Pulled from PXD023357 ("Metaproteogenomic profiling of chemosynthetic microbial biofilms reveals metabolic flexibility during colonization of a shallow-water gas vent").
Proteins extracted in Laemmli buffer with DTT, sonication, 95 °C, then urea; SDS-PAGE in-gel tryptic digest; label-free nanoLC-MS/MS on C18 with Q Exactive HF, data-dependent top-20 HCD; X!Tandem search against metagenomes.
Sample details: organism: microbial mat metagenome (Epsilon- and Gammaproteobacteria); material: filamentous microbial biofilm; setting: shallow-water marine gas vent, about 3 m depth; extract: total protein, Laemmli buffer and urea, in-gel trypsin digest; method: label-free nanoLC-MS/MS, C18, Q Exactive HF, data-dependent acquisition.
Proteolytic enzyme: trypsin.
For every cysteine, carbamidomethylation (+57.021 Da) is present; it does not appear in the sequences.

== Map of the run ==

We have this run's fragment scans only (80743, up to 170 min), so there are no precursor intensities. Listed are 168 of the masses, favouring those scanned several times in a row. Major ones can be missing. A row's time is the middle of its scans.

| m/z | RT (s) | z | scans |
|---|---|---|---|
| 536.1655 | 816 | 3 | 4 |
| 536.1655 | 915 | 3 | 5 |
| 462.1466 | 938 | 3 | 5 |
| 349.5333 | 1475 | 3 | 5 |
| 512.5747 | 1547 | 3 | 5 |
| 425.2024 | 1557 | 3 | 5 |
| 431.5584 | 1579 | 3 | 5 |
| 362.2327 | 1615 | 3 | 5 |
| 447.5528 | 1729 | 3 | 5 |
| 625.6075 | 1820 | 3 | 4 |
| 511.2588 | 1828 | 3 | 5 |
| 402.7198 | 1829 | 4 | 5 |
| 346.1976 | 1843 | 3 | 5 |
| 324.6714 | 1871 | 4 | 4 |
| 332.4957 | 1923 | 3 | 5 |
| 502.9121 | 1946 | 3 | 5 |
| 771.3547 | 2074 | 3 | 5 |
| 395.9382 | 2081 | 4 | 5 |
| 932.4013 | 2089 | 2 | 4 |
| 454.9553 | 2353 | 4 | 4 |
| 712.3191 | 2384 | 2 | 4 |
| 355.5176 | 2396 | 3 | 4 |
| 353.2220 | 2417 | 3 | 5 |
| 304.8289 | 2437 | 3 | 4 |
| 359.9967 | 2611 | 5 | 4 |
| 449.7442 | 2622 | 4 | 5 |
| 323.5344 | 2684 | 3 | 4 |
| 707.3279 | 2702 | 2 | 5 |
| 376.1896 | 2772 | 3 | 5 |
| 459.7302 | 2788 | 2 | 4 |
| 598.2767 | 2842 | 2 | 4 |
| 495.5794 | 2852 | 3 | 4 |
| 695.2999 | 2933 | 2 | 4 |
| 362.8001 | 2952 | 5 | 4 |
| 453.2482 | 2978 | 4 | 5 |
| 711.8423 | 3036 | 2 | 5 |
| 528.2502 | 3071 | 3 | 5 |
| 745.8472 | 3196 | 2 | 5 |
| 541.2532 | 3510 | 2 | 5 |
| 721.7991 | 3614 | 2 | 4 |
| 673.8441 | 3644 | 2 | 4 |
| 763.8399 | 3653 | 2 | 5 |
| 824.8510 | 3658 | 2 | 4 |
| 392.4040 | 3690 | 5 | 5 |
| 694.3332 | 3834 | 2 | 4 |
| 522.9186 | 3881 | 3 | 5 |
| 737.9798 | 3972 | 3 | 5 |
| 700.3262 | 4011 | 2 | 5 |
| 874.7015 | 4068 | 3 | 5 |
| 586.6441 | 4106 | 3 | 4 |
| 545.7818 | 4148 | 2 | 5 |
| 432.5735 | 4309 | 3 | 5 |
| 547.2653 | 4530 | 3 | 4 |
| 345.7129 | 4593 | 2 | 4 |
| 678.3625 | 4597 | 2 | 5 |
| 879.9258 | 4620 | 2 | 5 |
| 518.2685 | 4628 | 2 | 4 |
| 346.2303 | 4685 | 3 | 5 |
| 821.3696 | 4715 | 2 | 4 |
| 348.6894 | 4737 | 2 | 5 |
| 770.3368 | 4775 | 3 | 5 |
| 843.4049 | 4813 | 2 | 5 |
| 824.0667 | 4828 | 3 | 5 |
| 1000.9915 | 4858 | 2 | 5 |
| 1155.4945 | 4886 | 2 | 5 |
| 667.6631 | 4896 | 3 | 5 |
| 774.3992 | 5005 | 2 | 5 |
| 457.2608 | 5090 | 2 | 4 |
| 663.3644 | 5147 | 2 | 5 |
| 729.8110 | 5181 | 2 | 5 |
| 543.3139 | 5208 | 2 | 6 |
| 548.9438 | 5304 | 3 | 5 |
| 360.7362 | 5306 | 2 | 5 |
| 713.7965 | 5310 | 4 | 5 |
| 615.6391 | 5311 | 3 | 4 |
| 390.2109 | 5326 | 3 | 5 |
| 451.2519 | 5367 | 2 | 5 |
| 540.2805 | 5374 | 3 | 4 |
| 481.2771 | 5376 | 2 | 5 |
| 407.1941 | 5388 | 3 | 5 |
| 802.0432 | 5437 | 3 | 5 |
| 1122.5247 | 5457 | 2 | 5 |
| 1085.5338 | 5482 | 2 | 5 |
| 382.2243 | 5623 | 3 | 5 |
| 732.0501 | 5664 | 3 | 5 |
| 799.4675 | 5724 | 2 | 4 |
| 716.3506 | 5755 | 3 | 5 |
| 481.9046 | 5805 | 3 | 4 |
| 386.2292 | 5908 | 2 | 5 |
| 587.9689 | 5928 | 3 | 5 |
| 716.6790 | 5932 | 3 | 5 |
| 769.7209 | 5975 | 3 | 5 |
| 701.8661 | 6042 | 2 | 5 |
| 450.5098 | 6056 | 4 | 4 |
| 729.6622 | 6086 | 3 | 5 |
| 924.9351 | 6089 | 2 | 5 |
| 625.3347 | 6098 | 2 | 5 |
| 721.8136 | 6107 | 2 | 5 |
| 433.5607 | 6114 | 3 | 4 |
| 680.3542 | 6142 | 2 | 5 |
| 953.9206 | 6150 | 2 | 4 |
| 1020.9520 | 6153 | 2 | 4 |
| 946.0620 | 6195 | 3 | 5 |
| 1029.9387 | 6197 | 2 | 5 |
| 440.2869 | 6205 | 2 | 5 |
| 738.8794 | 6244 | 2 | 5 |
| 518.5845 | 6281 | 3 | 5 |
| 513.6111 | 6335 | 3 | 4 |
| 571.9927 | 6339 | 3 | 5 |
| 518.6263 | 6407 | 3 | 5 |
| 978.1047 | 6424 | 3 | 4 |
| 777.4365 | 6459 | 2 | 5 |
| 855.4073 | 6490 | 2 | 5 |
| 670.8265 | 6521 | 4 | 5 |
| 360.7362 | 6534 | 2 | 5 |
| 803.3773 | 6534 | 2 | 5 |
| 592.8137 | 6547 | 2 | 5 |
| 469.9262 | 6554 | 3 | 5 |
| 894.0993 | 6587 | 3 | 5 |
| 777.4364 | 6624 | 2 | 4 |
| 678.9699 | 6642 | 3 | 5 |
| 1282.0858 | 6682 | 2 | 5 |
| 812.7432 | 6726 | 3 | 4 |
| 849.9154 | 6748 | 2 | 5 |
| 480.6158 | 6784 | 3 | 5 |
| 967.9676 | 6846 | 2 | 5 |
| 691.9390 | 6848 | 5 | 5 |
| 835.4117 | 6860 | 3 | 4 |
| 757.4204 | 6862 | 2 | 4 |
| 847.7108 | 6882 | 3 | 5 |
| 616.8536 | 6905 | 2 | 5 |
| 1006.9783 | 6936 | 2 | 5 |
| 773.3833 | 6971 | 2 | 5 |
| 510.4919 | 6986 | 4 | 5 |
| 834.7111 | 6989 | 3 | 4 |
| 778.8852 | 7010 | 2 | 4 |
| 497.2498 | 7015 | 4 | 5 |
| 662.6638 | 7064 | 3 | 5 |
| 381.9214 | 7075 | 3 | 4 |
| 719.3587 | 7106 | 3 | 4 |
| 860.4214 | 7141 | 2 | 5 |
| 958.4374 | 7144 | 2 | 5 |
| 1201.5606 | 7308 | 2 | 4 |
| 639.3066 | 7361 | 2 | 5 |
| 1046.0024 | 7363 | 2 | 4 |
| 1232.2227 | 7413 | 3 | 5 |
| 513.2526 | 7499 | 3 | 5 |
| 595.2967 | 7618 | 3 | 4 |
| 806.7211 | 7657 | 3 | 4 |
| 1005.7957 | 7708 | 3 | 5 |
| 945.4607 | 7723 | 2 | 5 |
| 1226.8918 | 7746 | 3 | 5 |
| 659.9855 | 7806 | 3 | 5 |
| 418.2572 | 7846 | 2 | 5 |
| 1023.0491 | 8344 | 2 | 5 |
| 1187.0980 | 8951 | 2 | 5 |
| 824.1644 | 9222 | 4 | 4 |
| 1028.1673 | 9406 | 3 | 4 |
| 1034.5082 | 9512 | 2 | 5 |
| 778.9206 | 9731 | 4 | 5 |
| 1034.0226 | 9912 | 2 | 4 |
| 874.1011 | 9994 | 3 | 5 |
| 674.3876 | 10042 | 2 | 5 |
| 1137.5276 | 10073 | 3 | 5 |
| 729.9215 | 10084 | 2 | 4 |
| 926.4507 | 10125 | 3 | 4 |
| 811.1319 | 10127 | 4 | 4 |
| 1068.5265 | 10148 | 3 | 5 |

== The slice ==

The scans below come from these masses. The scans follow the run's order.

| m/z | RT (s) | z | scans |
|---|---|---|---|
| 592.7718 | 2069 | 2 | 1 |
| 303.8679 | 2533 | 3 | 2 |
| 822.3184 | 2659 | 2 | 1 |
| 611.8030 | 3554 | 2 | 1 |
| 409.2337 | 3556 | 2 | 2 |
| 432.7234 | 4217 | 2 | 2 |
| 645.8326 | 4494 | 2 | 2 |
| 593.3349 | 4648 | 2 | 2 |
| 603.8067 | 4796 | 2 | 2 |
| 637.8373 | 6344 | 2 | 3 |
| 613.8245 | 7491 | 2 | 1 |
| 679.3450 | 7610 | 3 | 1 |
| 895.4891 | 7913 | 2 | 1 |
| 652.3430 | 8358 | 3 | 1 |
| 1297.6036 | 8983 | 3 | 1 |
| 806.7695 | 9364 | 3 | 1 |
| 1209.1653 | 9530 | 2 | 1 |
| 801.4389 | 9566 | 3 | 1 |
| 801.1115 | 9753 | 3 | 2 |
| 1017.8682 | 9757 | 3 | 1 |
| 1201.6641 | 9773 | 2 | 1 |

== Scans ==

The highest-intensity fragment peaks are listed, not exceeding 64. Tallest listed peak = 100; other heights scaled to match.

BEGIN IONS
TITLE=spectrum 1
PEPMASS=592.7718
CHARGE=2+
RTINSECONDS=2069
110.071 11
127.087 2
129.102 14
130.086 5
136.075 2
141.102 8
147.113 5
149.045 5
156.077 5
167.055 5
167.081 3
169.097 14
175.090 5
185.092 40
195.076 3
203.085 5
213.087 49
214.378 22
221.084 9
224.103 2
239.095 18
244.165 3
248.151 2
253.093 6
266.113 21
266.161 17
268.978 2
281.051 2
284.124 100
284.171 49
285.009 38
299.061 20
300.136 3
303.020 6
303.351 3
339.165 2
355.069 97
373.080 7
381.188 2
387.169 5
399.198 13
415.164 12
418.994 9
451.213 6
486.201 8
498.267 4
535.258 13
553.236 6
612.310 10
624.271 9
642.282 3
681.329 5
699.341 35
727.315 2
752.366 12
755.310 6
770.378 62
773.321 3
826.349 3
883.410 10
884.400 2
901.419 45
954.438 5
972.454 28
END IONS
Assigned peaks: 147.113 = y1 +K, 284.171 = y2 +H, 399.198 = y3 +D, 498.267 = y4 +V, 612.310 = y5 +N, 699.341 = y6 +S, 770.378 = y7 +A, 901.419 = y8 +M, 451.213 = y8^2, 972.454 = y9 +A, 535.258 = y10^2 +P, 213.087 = b2 +DP, 284.124 = b3 +A, 415.164 = b4 +M, 486.201 = b5 +A, 129.102 = y1-18, 130.086 = y1-17, 266.161 = y2-18, 381.188 = y3-18, 681.329 = y6-18, 752.366 = y7-18, 883.410 = y8-18, 884.400 = y8-17, 954.438 = y9-18, 195.076 = b2-18, 266.113 = b3-18, 185.092 = a2, 387.169 = a4, 141.102 = int(PA-28), 169.097 = int(PA), 175.090 = int(AM-28), 203.085 = int(AM), 253.093 = int(DH), 300.136 = int(PAM), 110.071 = imm. H
Match: DPAMASNVDHK [99%]

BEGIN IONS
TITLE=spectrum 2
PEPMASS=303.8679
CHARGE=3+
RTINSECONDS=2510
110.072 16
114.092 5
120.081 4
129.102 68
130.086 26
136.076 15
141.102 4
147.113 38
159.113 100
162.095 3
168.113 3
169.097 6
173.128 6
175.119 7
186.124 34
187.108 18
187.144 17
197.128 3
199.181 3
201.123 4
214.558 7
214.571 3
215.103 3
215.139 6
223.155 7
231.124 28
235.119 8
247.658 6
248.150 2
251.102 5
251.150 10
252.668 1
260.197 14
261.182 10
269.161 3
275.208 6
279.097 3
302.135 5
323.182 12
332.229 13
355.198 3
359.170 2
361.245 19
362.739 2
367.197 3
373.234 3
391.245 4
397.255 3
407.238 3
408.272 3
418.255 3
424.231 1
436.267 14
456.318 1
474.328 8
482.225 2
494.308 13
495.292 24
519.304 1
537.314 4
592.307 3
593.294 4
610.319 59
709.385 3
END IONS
Assigned peaks: 147.113 = y1 +K, 260.197 = y2 +L, 361.245 = y3 +T, 474.328 = y4 +I, 362.739 = y6^2 +HI, 186.124 = b2 +GK, 323.182 = b3 +H, 162.095 = b3^2, 436.267 = b4 +I, 129.102 = y1-18, 130.086 = y1-17, 456.318 = y4-18, 168.113 = b2-18, 169.097 = b2-17, 418.255 = b4-18, 408.272 = a4, 110.072 = imm. H
Match: GKHIITLK [99%]

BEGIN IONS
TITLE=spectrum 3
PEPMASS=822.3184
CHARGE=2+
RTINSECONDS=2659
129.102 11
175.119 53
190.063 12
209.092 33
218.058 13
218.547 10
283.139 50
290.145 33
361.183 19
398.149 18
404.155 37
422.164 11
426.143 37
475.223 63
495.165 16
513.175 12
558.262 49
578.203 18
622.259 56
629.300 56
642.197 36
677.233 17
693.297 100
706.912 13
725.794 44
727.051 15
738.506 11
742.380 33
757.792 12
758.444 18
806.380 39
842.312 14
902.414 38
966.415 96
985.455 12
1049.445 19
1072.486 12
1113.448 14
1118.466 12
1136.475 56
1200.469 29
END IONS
Assigned peaks: 175.119 = y1 +R, 290.145 = y2 +D, 361.183 = y3 +A, 475.223 = y4 +N, 622.259 = y5 +M[Oxidation], 693.297 = y6 +A, 806.380 = y7 +L, 966.415 = y8 +C, 1113.448 = y9 +M[Oxidation], 1200.469 = y10 +S, 757.792 = y13^2 +PGC, 558.262 = y5-64, 629.300 = y6-64, 742.380 = y7-64, 902.414 = y8-64, 1049.445 = y9-64, 1136.475 = y10-64, 725.794 = y13-64^2, 209.092 = b2-18, 426.143 = b4-18, 513.175 = b5-18, 190.063 = int(GC-28), 218.058 = int(GC)
Match: EPGCSM[Oxidation]CLAM[Oxidation]NADR [99%]

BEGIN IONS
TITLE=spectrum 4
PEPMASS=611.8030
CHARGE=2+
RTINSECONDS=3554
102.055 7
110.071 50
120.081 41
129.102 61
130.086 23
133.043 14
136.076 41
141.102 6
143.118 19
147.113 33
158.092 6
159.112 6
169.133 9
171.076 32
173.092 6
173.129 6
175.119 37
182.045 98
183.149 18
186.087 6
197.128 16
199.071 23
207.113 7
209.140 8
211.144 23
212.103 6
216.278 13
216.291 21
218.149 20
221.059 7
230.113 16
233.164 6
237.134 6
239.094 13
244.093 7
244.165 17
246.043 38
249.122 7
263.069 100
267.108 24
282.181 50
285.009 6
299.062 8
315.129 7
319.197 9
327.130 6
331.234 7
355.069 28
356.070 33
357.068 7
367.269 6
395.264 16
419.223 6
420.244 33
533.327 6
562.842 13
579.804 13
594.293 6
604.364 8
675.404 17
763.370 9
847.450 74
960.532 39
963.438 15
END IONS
Assigned peaks: 147.113 = y1 +K, 218.149 = y2 +A, 319.197 = y3 +T, 420.244 = y4 +T, 533.327 = y5 +I, 604.364 = y6 +A, 675.404 = y7 +A, 847.450 = y9 +GD, 960.532 = y10 +I, 263.069 = b2 +DM[Oxidation], 129.102 = y1-18, 130.086 = y1-17, 199.071 = b2-64, 579.804 = parent-64^2, 244.093 = int(GDA), 315.129 = int(GDAA)
Match: DM[Oxidation]IGDAAITTAK [99%]

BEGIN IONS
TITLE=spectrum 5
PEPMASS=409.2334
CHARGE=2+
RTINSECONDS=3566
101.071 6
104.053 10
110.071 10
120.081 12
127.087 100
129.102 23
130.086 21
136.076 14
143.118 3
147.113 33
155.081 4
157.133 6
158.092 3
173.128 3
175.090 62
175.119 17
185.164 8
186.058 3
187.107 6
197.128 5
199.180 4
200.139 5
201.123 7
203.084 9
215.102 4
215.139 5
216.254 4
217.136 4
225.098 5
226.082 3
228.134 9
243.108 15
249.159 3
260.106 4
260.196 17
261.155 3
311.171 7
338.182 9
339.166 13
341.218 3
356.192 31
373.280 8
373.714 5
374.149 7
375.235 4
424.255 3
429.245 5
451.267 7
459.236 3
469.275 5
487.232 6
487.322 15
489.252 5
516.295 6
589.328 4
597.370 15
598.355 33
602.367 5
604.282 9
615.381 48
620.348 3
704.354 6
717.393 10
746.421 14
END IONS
Assigned peaks: 147.113 = y1 +K, 260.196 = y2 +I, 373.280 = y3 +L, 487.322 = y4 +N, 615.381 = y5 +Q, 746.421 = y6 +M, 373.714 = y6^2, 203.084 = b2 +AM, 129.102 = y1-18, 130.086 = y1-17, 598.355 = y5-17, 175.090 = a2, 341.218 = int(NLI), 356.192 = int(QNL), 374.149 = int(MQN), 469.275 = int(QNLI), 487.232 = int(MQNL), 101.071 = imm. Q, 104.053 = imm. M
Match: AMQNLIK [75%] / AMQNLLK [25%]
Leucine and isoleucine cannot be told apart here.

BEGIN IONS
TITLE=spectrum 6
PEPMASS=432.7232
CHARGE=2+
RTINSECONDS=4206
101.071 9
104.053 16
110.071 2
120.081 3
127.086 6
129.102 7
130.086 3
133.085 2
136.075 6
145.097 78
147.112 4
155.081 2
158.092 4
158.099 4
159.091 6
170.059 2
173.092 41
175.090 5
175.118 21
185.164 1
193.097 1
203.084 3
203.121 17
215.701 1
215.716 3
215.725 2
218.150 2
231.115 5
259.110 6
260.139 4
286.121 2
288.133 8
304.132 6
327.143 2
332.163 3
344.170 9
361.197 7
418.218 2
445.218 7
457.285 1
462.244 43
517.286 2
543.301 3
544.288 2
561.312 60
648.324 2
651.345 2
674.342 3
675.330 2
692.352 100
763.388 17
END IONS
Assigned peaks: 175.118 = y1 +R, 361.197 = y2 +W, 462.244 = y3 +T, 561.312 = y4 +V, 692.352 = y5 +M, 763.388 = y6 +A, 173.092 = b2 +TA, 304.132 = b3 +M, 158.092 = y1-17, 344.170 = y2-17, 445.218 = y3-17, 543.301 = y4-18, 544.288 = y4-17, 674.342 = y5-18, 675.330 = y5-17, 155.081 = b2-18, 286.121 = b3-18, 145.097 = a2, 175.090 = int(AM-28), 203.084 = int(AM), 203.121 = int(MV-28), 231.115 = int(MV), 260.139 = int(TW-28), 288.133 = int(TW), 332.163 = int(MVT), 104.053 = imm. M, 159.091 = imm. W
Match: TAMVTWR [99%]

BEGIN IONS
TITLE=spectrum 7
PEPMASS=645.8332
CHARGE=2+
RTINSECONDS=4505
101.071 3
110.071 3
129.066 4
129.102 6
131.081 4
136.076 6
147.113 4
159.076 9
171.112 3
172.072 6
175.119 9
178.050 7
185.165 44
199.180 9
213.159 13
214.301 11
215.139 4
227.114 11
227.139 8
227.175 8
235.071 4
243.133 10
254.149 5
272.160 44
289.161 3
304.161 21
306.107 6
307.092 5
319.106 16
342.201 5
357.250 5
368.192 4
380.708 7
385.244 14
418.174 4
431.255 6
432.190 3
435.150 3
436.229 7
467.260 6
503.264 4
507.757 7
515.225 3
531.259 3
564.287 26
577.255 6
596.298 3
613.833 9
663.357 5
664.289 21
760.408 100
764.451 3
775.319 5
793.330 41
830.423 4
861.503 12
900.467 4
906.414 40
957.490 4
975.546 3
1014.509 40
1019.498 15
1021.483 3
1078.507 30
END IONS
Assigned peaks: 175.119 = y1 +R, 289.161 = y3 +GG, 436.229 = y4 +F, 564.287 = y6 +GA, 663.357 = y7 +V, 760.408 = y8 +P, 380.708 = y8^2, 1021.483 = y11 +GGM[Oxidation], 1078.507 = y12 +G, 596.298 = y13^2 +I, 213.159 = b2 +VI, 531.259 = b6, 900.467 = y10-64, 957.490 = y11-64, 1014.509 = y12-64, 467.260 = b6-64, 185.165 = a2, 503.264 = a6, 613.833 = parent-64^2, 172.072 = int(GGG), 254.149 = int(PVG), 319.106 = int(GGGM[Oxidation])
Match: VIGGGM[Oxidation]PVGAFGGR [99%]

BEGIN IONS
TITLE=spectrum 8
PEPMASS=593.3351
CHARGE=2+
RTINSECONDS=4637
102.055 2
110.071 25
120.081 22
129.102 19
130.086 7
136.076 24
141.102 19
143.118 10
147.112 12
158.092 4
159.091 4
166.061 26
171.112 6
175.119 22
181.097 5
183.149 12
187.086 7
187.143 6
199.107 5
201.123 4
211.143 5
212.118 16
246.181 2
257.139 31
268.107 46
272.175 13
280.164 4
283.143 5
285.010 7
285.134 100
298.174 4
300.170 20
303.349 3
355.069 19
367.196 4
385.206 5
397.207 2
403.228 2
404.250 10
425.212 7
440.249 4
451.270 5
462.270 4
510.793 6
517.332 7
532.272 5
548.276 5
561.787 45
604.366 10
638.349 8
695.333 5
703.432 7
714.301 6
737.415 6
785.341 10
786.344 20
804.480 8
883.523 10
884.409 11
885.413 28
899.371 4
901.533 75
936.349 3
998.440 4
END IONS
Assigned peaks: 147.112 = y1 +K, 246.181 = y2 +V, 404.250 = y4 +GT, 517.332 = y5 +L, 604.366 = y6 +S, 703.432 = y7 +V, 804.480 = y8 +T, 901.533 = y9 +P, 451.270 = y9^2, 285.134 = b2 +FH, 129.102 = y1-18, 130.086 = y1-17, 883.523 = y9-18, 510.793 = y10-18^2, 257.139 = a2, 280.164 = int(PTV-18), 298.174 = int(PTV), 385.206 = int(PTVS), 110.071 = imm. H, 120.081 = imm. F
Match: FHPTVSLGTVK [99%]

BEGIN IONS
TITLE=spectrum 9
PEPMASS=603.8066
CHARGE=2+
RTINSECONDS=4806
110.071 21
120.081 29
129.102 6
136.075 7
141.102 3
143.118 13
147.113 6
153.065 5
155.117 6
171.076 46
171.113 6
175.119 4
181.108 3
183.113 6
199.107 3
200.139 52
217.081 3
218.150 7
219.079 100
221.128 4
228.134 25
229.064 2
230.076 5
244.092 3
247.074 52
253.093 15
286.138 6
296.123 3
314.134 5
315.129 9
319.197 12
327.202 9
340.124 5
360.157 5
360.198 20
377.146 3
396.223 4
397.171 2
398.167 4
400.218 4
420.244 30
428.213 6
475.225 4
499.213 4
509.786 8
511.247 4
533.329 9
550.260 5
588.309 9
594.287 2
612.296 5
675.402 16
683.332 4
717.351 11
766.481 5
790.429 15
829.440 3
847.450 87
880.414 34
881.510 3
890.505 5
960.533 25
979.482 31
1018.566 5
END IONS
Against scan 4, the neutral mass is about 15.99 Da lighter. The peaks in common include scan 4's y1, y2, y3, y4, y5, y7, y9 and y10. Moved by the same mass: that scan's b2 to 247.074.
Assigned peaks: 147.113 = y1 +K, 218.150 = y2 +A, 319.197 = y3 +T, 420.244 = y4 +T, 533.329 = y5 +I, 675.402 = y7 +AA, 790.429 = y8 +D, 847.450 = y9 +G, 960.533 = y10 +I, 247.074 = b2 +DM, 360.157 = b3 +I, 129.102 = y1-18, 200.139 = y2-18, 829.440 = y9-18, 229.064 = b2-18, 219.079 = a2, 143.118 = int(IG-28), 171.113 = int(IG), 244.092 = int(GDA), 286.138 = int(IGD), 315.129 = int(GDAA)
Match: DMIGDAAITTAK [99%]

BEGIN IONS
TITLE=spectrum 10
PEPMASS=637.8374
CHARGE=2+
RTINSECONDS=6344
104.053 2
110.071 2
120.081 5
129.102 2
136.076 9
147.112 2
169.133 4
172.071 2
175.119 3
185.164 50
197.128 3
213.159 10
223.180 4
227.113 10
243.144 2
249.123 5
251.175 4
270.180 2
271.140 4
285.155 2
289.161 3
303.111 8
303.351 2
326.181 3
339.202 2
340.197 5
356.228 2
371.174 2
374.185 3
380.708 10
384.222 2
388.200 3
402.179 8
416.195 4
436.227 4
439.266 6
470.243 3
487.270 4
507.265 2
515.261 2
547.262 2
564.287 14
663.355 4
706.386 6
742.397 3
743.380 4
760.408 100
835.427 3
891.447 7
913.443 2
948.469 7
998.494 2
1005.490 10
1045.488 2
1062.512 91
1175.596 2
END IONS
Relative to scan 7, the neutral mass is about 15.99 Da lighter. Recurring here: that scan's b2, y1, y3, y4, y6, y7, y8 and y8^2. Shifted by that mass: scan 7's b6 to 515.261, y11 to 1005.490, y12 to 1062.512.
Assigned peaks: 175.119 = y1 +R, 289.161 = y3 +GG, 436.227 = y4 +F, 507.265 = y5 +A, 564.287 = y6 +G, 663.355 = y7 +V, 760.408 = y8 +P, 380.708 = y8^2, 891.447 = y9 +M, 948.469 = y10 +G, 1005.490 = y11 +G, 1062.512 = y12 +G, 1175.596 = y13 +I, 213.159 = b2 +VI, 270.180 = b3 +G, 384.222 = b5 +GG, 515.261 = b6 +M, 547.262 = y6-17, 743.380 = y8-17, 1045.488 = y12-17, 185.164 = a2, 356.228 = a5, 487.270 = a6, 169.133 = int(PV-28), 172.071 = int(GGG), 197.128 = int(PV), 285.155 = int(IGGG), 303.111 = int(GGGM), 104.053 = imm. M, 120.081 = imm. F
Match: VIGGGMPVGAFGGR [99%]

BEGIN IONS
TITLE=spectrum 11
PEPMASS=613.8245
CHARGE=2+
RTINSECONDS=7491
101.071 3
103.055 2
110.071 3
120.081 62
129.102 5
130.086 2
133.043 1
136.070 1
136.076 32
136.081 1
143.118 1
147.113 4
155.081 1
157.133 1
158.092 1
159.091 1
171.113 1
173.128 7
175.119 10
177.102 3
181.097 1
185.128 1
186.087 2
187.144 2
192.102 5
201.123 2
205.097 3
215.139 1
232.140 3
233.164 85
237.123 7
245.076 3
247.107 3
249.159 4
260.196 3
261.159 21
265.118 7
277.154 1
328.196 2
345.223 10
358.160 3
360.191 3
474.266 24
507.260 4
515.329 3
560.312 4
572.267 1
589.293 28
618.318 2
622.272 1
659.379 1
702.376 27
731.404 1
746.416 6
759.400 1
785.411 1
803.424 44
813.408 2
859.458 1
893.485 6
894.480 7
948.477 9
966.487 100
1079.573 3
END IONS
Assigned peaks: none
Match: unidentified

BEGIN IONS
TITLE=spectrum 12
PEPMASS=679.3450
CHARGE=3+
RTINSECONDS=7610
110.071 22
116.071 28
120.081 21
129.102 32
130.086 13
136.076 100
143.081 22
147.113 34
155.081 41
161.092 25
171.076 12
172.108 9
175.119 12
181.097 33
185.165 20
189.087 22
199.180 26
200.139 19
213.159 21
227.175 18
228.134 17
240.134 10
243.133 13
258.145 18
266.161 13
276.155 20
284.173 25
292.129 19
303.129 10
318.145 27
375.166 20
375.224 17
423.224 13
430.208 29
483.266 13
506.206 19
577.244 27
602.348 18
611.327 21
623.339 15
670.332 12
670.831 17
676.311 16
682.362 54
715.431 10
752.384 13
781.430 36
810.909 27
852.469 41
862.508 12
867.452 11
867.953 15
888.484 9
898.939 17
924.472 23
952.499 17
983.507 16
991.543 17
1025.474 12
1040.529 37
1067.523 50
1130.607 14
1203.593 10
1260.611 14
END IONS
Assigned peaks: 147.113 = y1 +K, 276.155 = y2 +E, 375.224 = y3 +V, 602.348 = y5 +NI, 715.431 = y6 +I, 862.508 = y7 +F, 991.543 = y8 +E, 810.909 = y13^2, 867.452 = y14^2 +L, 924.472 = y15^2 +N, 189.087 = b2 +ST, 303.129 = b3 +N, 129.102 = y1-18, 130.086 = y1-17, 258.145 = y2-18, 171.076 = b2-18, 161.092 = a2, 120.081 = imm. F, 867.953 = y14^2+i
Match: STNLDEEQKEFINIVEK [99%]

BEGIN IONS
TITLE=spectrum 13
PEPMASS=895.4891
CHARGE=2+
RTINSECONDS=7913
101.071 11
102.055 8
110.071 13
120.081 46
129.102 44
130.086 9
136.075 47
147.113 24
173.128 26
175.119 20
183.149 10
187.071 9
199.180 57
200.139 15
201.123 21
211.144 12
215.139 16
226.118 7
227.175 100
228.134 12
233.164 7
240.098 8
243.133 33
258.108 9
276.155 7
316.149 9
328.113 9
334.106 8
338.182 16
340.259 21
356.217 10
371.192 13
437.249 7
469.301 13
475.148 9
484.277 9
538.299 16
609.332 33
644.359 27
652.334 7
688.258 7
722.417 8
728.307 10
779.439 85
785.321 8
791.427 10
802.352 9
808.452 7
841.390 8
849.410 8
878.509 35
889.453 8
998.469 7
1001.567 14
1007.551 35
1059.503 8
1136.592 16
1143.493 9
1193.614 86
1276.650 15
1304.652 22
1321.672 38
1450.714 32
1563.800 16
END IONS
Assigned peaks: 175.119 = y1 +R, 338.182 = y2 +Y, 437.249 = y3 +V, 538.299 = y4 +T, 609.332 = y5 +A, 722.417 = y6 +L, 779.439 = y7 +G, 878.509 = y8 +V, 1007.551 = y9 +E, 1136.592 = y10 +E, 1193.614 = y11 +G, 1321.672 = y12 +Q, 1450.714 = y13 +E, 1563.800 = y14 +I, 227.175 = b2 +IL, 340.259 = b3 +I, 469.301 = b4 +E, 1304.652 = y12-17, 652.334 = y12-18^2, 199.180 = a2, 173.128 = int(TV-28), 187.071 = int(GE), 201.123 = int(TV), 215.139 = int(IE-28), 240.098 = int(EQ-18), 243.133 = int(IE), 258.108 = int(EQ), 356.217 = int(LIE), 371.192 = int(IEQ), 484.277 = int(LIEQ), 101.071 = imm. Q, 102.055 = imm. E, 136.075 = imm. Y
Match: ILIEQGEEVGLATVYR [99%]

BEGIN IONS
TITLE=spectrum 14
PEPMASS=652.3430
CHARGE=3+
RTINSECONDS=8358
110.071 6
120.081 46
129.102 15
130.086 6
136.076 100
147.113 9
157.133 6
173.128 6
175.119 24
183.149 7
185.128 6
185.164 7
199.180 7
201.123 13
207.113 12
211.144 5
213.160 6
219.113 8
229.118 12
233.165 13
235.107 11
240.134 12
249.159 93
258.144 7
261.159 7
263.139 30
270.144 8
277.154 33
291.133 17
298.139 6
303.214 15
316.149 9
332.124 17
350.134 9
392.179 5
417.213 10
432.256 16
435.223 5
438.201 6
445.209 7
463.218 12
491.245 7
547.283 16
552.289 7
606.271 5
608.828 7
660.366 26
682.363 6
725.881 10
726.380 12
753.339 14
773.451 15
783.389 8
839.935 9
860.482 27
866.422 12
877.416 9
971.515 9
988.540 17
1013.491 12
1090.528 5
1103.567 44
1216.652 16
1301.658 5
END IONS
Assigned peaks: 175.119 = y1 +R, 303.214 = y2 +K, 432.256 = y3 +E, 547.283 = y4 +D, 660.366 = y5 +I, 773.451 = y6 +I, 860.482 = y7 +S, 988.540 = y8 +Q, 1103.567 = y9 +D, 552.289 = y9^2, 1216.652 = y10 +I, 608.828 = y10^2, 682.363 = y11^2 +F, 725.881 = y12^2 +S, 783.389 = y13^2 +D, 839.935 = y14^2 +L, 277.154 = b2 +LY, 971.515 = y8-17, 249.159 = a2, 173.128 = int(SI-28), 201.123 = int(SI), 207.113 = int(SF-28), 229.118 = int(LD), 233.165 = int(FI-28), 235.107 = int(SF), 240.134 = int(EK-18), 258.144 = int(EK), 261.159 = int(FI), 298.139 = int(LDS-18), 316.149 = int(LDS), 332.124 = int(DSF-18), 350.134 = int(DSF), 392.179 = int(YLD), 463.218 = int(LDSF), 120.081 = imm. F, 136.076 = imm. Y, 726.380 = y12^2+i
Match: LYLDSFIDQSIIDEKR [99%]

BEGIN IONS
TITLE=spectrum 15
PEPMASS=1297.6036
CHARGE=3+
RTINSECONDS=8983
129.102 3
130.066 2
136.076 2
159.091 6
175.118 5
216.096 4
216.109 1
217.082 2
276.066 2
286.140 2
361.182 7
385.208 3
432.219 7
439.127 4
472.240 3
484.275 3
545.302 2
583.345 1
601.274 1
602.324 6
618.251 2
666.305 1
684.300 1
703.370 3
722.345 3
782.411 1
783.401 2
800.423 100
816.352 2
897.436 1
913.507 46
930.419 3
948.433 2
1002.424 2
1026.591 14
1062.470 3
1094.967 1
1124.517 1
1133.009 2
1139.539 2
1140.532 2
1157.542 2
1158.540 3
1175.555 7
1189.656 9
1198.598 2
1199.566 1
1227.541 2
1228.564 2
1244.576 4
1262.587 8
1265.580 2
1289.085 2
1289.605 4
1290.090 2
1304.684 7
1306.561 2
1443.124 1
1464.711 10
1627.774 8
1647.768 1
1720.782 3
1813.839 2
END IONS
Assigned peaks: 175.118 = y1 +R, 361.182 = y3 +GE, 432.219 = y4 +A, 545.302 = y5 +L, 602.324 = y6 +G, 703.370 = y7 +T, 800.423 = y8 +P, 913.507 = y9 +L, 1026.591 = y10 +I, 1189.656 = y11 +Y, 1304.684 = y12 +D, 1464.711 = y13 +C, 1627.774 = y14 +Y, 1813.839 = y15 +W, 782.411 = y8-18, 783.401 = y8-17, 1157.542 = b10-17, 1244.576 = b11-17, 1720.782 = b29-18^2, 217.082 = a2, 216.096 = int(TN), 276.066 = int(CD), 286.140 = int(SPT), 439.127 = int(YCD), 136.076 = imm. Y, 159.091 = imm. W, 1158.540 = b10-17+i
Match: EDKIEMSLN[Deamidated]LSPTWSETNWYCDYILPTGLAGER at M+1 [70%] / EDKIEMSLNLSPTWSETN[Deamidated]WYCDYILPTGLAGER at M+1 [20%]

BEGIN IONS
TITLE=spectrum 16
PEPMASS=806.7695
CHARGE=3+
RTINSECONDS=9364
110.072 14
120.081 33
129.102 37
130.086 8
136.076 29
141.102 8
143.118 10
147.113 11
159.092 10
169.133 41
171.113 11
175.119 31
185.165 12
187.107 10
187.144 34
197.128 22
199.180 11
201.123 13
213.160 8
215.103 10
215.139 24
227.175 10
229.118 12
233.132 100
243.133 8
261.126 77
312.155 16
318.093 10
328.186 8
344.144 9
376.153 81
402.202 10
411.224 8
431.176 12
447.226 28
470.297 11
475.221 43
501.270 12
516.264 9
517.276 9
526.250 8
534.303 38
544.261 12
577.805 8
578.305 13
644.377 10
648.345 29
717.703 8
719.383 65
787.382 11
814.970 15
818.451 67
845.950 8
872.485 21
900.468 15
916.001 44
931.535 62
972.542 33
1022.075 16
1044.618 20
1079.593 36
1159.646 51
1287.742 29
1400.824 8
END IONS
Assigned peaks: 175.119 = y1 +R, 534.303 = y4 +PYV, 648.345 = y5 +N, 719.383 = y6 +A, 818.451 = y7 +V, 931.535 = y8 +L, 1044.618 = y9 +I, 1159.646 = y10 +D, 1287.742 = y11 +K, 644.377 = y11^2, 1400.824 = y12 +L, 814.970 = y14^2 +DL, 872.485 = y15^2 +N[Deamidated], 916.001 = y16^2 +S, 972.542 = y17^2 +I, 1022.075 = y18^2 +V, 1079.593 = y19^2 +D, 261.126 = b2 +M[Oxidation]L, 376.153 = b3 +D, 475.221 = b4 +V, 517.276 = y4-17, 197.128 = b2-64, 312.155 = b3-64, 411.224 = b4-64, 233.132 = a2, 447.226 = a4, 143.118 = int(VA-28), 171.113 = int(VA), 185.165 = int(VI-28), 187.107 = int(DV-28), 199.180 = int(LL-28), 201.123 = int(IS), 213.160 = int(VI), 215.103 = int(DV), 227.175 = int(LL), 229.118 = int(LD), 318.093 = int(SN[Deamidated]D), 328.186 = int(LDV), 344.144 = int(N[Deamidated]DL), 431.176 = int(ISN[Deamidated]D), 470.297 = int(DLLK), 136.076 = imm. Y
Match: M[Oxidation]LDVISN[Deamidated]DLLKDILVANPYVR [99%]

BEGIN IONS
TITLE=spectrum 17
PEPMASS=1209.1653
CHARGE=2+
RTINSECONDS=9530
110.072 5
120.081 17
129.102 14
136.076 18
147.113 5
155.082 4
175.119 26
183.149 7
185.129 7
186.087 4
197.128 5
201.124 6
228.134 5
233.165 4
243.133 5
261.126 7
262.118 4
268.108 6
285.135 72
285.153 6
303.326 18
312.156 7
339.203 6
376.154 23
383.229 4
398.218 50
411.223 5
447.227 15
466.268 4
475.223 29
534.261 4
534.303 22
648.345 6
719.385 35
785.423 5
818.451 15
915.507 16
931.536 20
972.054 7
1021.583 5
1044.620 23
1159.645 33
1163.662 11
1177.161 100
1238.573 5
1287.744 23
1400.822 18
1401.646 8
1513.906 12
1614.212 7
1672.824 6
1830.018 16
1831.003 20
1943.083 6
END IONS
Against scan 16, this peptide measures about 0.97 Da lighter. Shared peaks include that scan's y5, y6, y7, y8, y9, y10, y11 and y12. Moved by the same mass, divided by the ion's charge: scan 16's y16^2 to 915.507, y17^2 to 972.054, y18^2 to 1021.583.
Assigned peaks: 175.119 = y1 +R, 534.303 = y4 +PYV, 648.345 = y5 +N, 719.385 = y6 +A, 818.451 = y7 +V, 931.536 = y8 +L, 1044.620 = y9 +I, 1159.645 = y10 +D, 1287.744 = y11 +K, 1400.822 = y12 +L, 1513.906 = y13 +L, 1830.018 = y16 +SND, 915.507 = y16^2, 1943.083 = y17 +I, 972.054 = y17^2, 1021.583 = y18^2 +V, 261.126 = b2 +M[Oxidation]L, 376.154 = b3 +D, 475.223 = b4 +V, 197.128 = b2-64, 312.156 = b3-64, 411.223 = b4-64, 447.227 = a4, 1177.161 = parent-64^2, 186.087 = int(AN), 201.124 = int(IS), 285.153 = int(VAN), 136.076 = imm. Y
Match: M[Oxidation]LDVISNDLLKDILVANPYVR [99%]

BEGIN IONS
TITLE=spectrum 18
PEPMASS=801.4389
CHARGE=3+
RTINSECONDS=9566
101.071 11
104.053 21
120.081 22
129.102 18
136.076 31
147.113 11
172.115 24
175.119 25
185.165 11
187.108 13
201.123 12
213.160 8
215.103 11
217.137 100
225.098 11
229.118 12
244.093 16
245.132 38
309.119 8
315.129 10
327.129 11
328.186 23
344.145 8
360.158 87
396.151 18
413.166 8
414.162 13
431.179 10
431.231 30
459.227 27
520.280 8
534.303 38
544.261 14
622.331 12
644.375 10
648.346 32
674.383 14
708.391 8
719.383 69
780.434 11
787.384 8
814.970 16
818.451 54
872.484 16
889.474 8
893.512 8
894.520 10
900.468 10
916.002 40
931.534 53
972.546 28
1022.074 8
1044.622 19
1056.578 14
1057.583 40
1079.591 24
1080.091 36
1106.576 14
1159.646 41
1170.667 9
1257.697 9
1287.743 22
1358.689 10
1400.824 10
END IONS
Compared with scan 16, this peptide measures about 15.99 Da lighter. Recurring here: scan 16's y11^2, y12, y14^2, y15^2, y16^2, y17^2, y18^2 and y19^2. Shifted by that mass: that scan's b2 to 245.132, b3 to 360.158, b4 to 459.227.
Assigned peaks: 175.119 = y1 +R, 534.303 = y4 +PYV, 648.346 = y5 +N, 719.383 = y6 +A, 818.451 = y7 +V, 931.534 = y8 +L, 1044.622 = y9 +I, 1159.646 = y10 +D, 1287.743 = y11 +K, 644.375 = y11^2, 1400.824 = y12 +L, 814.970 = y14^2 +DL, 872.484 = y15^2 +N[Deamidated], 916.002 = y16^2 +S, 972.546 = y17^2 +I, 1022.074 = y18^2 +V, 1079.591 = y19^2 +D, 245.132 = b2 +ML, 360.158 = b3 +D, 459.227 = b4 +V, 622.331 = b11^2, 1358.689 = b12 +D, 217.137 = a2, 431.231 = a4, 185.165 = int(VI-28), 187.108 = int(DV-28), 201.123 = int(IS), 213.160 = int(VI), 215.103 = int(DV), 229.118 = int(LD), 328.186 = int(LDV), 344.145 = int(N[Deamidated]DL), 431.179 = int(ISN[Deamidated]D), 104.053 = imm. M, 136.076 = imm. Y, 1080.091 = y19^2+i
Match: MLDVISN[Deamidated]DLLKDILVANPYVR [99%]

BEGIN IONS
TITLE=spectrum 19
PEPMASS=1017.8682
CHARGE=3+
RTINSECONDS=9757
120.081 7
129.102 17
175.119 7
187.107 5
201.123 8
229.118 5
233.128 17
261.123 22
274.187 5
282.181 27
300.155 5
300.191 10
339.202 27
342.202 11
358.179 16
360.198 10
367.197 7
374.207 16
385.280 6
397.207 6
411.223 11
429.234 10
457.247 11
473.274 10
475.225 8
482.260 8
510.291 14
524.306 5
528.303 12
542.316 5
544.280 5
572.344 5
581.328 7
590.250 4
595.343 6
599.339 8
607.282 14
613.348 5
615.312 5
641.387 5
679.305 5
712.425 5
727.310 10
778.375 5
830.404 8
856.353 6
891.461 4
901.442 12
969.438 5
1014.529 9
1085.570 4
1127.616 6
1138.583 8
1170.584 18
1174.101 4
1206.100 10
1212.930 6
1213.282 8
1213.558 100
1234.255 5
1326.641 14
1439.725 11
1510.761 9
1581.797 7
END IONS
Assigned peaks: 175.119 = y1 +R, 360.198 = y3 +AN, 475.225 = y4 +D, 590.250 = y5 +D, 727.310 = y6 +H, 856.353 = y7 +E, 969.438 = y8 +L, 1213.558 = y10 +PF, 607.282 = y10^2, 1326.641 = y11 +I, 1439.725 = y12 +L, 1510.761 = y13 +A, 1581.797 = y14 +A, 201.123 = b2 +VT, 542.316 = b5 +LID, 524.306 = b5-18, 342.202 = int(LID), 429.234 = int(IDIS), 120.081 = imm. F
Match: VTLIDISPLMVSGAAAALIPFLEHDDANR at M+2 [50%] / VTLIDIAPLMVSGSAAALIPFLEHDDANR at M+2 [40%]
Different peptides fit this precursor.

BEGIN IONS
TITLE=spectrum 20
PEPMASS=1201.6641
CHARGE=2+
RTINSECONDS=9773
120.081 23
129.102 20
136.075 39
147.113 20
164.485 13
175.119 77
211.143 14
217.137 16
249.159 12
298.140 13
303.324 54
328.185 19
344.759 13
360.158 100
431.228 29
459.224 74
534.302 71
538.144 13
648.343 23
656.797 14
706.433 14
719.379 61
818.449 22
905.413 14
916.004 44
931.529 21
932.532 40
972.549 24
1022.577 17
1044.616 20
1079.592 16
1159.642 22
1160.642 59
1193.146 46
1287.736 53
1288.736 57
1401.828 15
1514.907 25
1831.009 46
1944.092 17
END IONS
Same neutral mass as scan 18, at another charge, but 3 min later. Shared peaks include scan 18's y7, y8, y9, y10, y11, y16^2, y17^2 and y19^2.
Assigned peaks: 175.119 = y1 +R, 534.302 = y4 +PYV, 648.343 = y5 +N, 719.379 = y6 +A, 818.449 = y7 +V, 931.529 = y8 +L, 1044.616 = y9 +I, 1159.642 = y10 +D, 1287.736 = y11 +K, 1831.009 = y16, 916.004 = y16^2, 1944.092 = y17 +I, 972.549 = y17^2, 1079.592 = y19^2 +DV, 360.158 = b3 +MLD, 459.224 = b4 +V, 217.137 = a2, 431.228 = a4, 1193.146 = parent-17^2, 328.185 = int(LDV), 136.075 = imm. Y, 1288.736 = y11+i
Match: MLDVISN[Deamidated]DLLKDILVANPYVR [85%]

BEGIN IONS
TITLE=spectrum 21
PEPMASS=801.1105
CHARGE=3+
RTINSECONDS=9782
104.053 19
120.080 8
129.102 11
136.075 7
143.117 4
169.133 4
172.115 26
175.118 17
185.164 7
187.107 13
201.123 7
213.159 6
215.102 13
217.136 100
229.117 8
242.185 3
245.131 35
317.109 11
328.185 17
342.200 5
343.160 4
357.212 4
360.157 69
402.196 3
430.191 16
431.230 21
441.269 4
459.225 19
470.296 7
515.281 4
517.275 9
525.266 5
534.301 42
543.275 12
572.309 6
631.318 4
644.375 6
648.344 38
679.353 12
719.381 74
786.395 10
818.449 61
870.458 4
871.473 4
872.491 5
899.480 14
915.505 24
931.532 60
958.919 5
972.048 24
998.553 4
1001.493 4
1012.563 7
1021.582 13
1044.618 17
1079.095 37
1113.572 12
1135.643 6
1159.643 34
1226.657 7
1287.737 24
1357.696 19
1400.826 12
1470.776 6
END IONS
Relative to scan 18, the neutral mass is about 0.99 Da lighter. Shared peaks include that scan's y6, y7, y8, y9, y10, y11, y11^2 and y12. Moved by the same mass, divided by the ion's charge: that scan's b12 to 1357.696, y16^2 to 915.505, y17^2 to 972.048, y18^2 to 1021.582, y19^2 to 1079.095.
Assigned peaks: 175.118 = y1 +R, 534.301 = y4 +PYV, 648.344 = y5 +N, 719.381 = y6 +A, 818.449 = y7 +V, 931.532 = y8 +L, 1044.618 = y9 +I, 1159.643 = y10 +D, 1287.737 = y11 +K, 644.375 = y11^2, 1400.826 = y12 +L, 915.505 = y16^2, 972.048 = y17^2 +I, 1021.582 = y18^2 +V, 1079.095 = y19^2 +D, 1135.643 = y20^2 +L, 245.131 = b2 +ML, 360.157 = b3 +D, 459.225 = b4 +V, 572.309 = b5 +I, 1001.493 = b9, 1357.696 = b12 +LKD, 679.353 = b12^2, 1470.776 = b13 +I, 517.275 = y4-17, 631.318 = y5-17, 217.136 = a2, 431.230 = a4, 185.164 = int(VI-28), 187.107 = int(DV-28), 201.123 = int(IS), 213.159 = int(VI), 215.102 = int(DV), 229.117 = int(LD), 242.185 = int(LK), 317.109 = int(SND), 328.185 = int(LDV), 342.200 = int(DLL), 343.160 = int(NDL), 357.212 = int(LKD), 430.191 = int(ISND), 441.269 = int(LDVI), 470.296 = int(DLLK), 104.053 = imm. M, 136.075 = imm. Y
Match: MLDVISNDLLKDILVANPYVR [99%]

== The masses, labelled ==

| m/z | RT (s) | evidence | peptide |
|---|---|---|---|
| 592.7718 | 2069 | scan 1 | DPAMASNVDHK |
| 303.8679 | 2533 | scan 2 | GKHIITLK |
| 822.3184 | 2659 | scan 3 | EPGCSM[Oxidation]CLAM[Oxidation]NADR |
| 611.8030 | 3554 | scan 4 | DM[Oxidation]IGDAAITTAK |
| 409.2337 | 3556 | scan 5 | AMQNLIK (I or L uncertain) |
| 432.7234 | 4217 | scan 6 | TAMVTWR |
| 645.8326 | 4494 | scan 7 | VIGGGM[Oxidation]PVGAFGGR |
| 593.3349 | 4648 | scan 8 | FHPTVSLGTVK |
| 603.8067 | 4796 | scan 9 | DMIGDAAITTAK |
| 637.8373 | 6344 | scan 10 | VIGGGMPVGAFGGR |
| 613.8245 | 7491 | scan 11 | no label |
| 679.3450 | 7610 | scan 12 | STNLDEEQKEFINIVEK |
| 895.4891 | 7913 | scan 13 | ILIEQGEEVGLATVYR |
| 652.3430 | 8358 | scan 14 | LYLDSFIDQSIIDEKR |
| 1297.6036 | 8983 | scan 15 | EDKIEMSLN[Deamidated]LSPTWSETNWYCDYILPTGLAGER at M+1 (uncertain) |
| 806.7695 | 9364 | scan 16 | M[Oxidation]LDVISN[Deamidated]DLLKDILVANPYVR |
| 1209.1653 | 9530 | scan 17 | M[Oxidation]LDVISNDLLKDILVANPYVR |
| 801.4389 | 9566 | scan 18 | MLDVISN[Deamidated]DLLKDILVANPYVR |
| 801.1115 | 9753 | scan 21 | MLDVISNDLLKDILVANPYVR |
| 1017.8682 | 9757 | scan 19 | VTLIDISPLMVSGAAAALIPFLEHDDANR at M+2 (only a guess) |
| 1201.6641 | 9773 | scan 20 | MLDVISN[Deamidated]DLLKDILVANPYVR |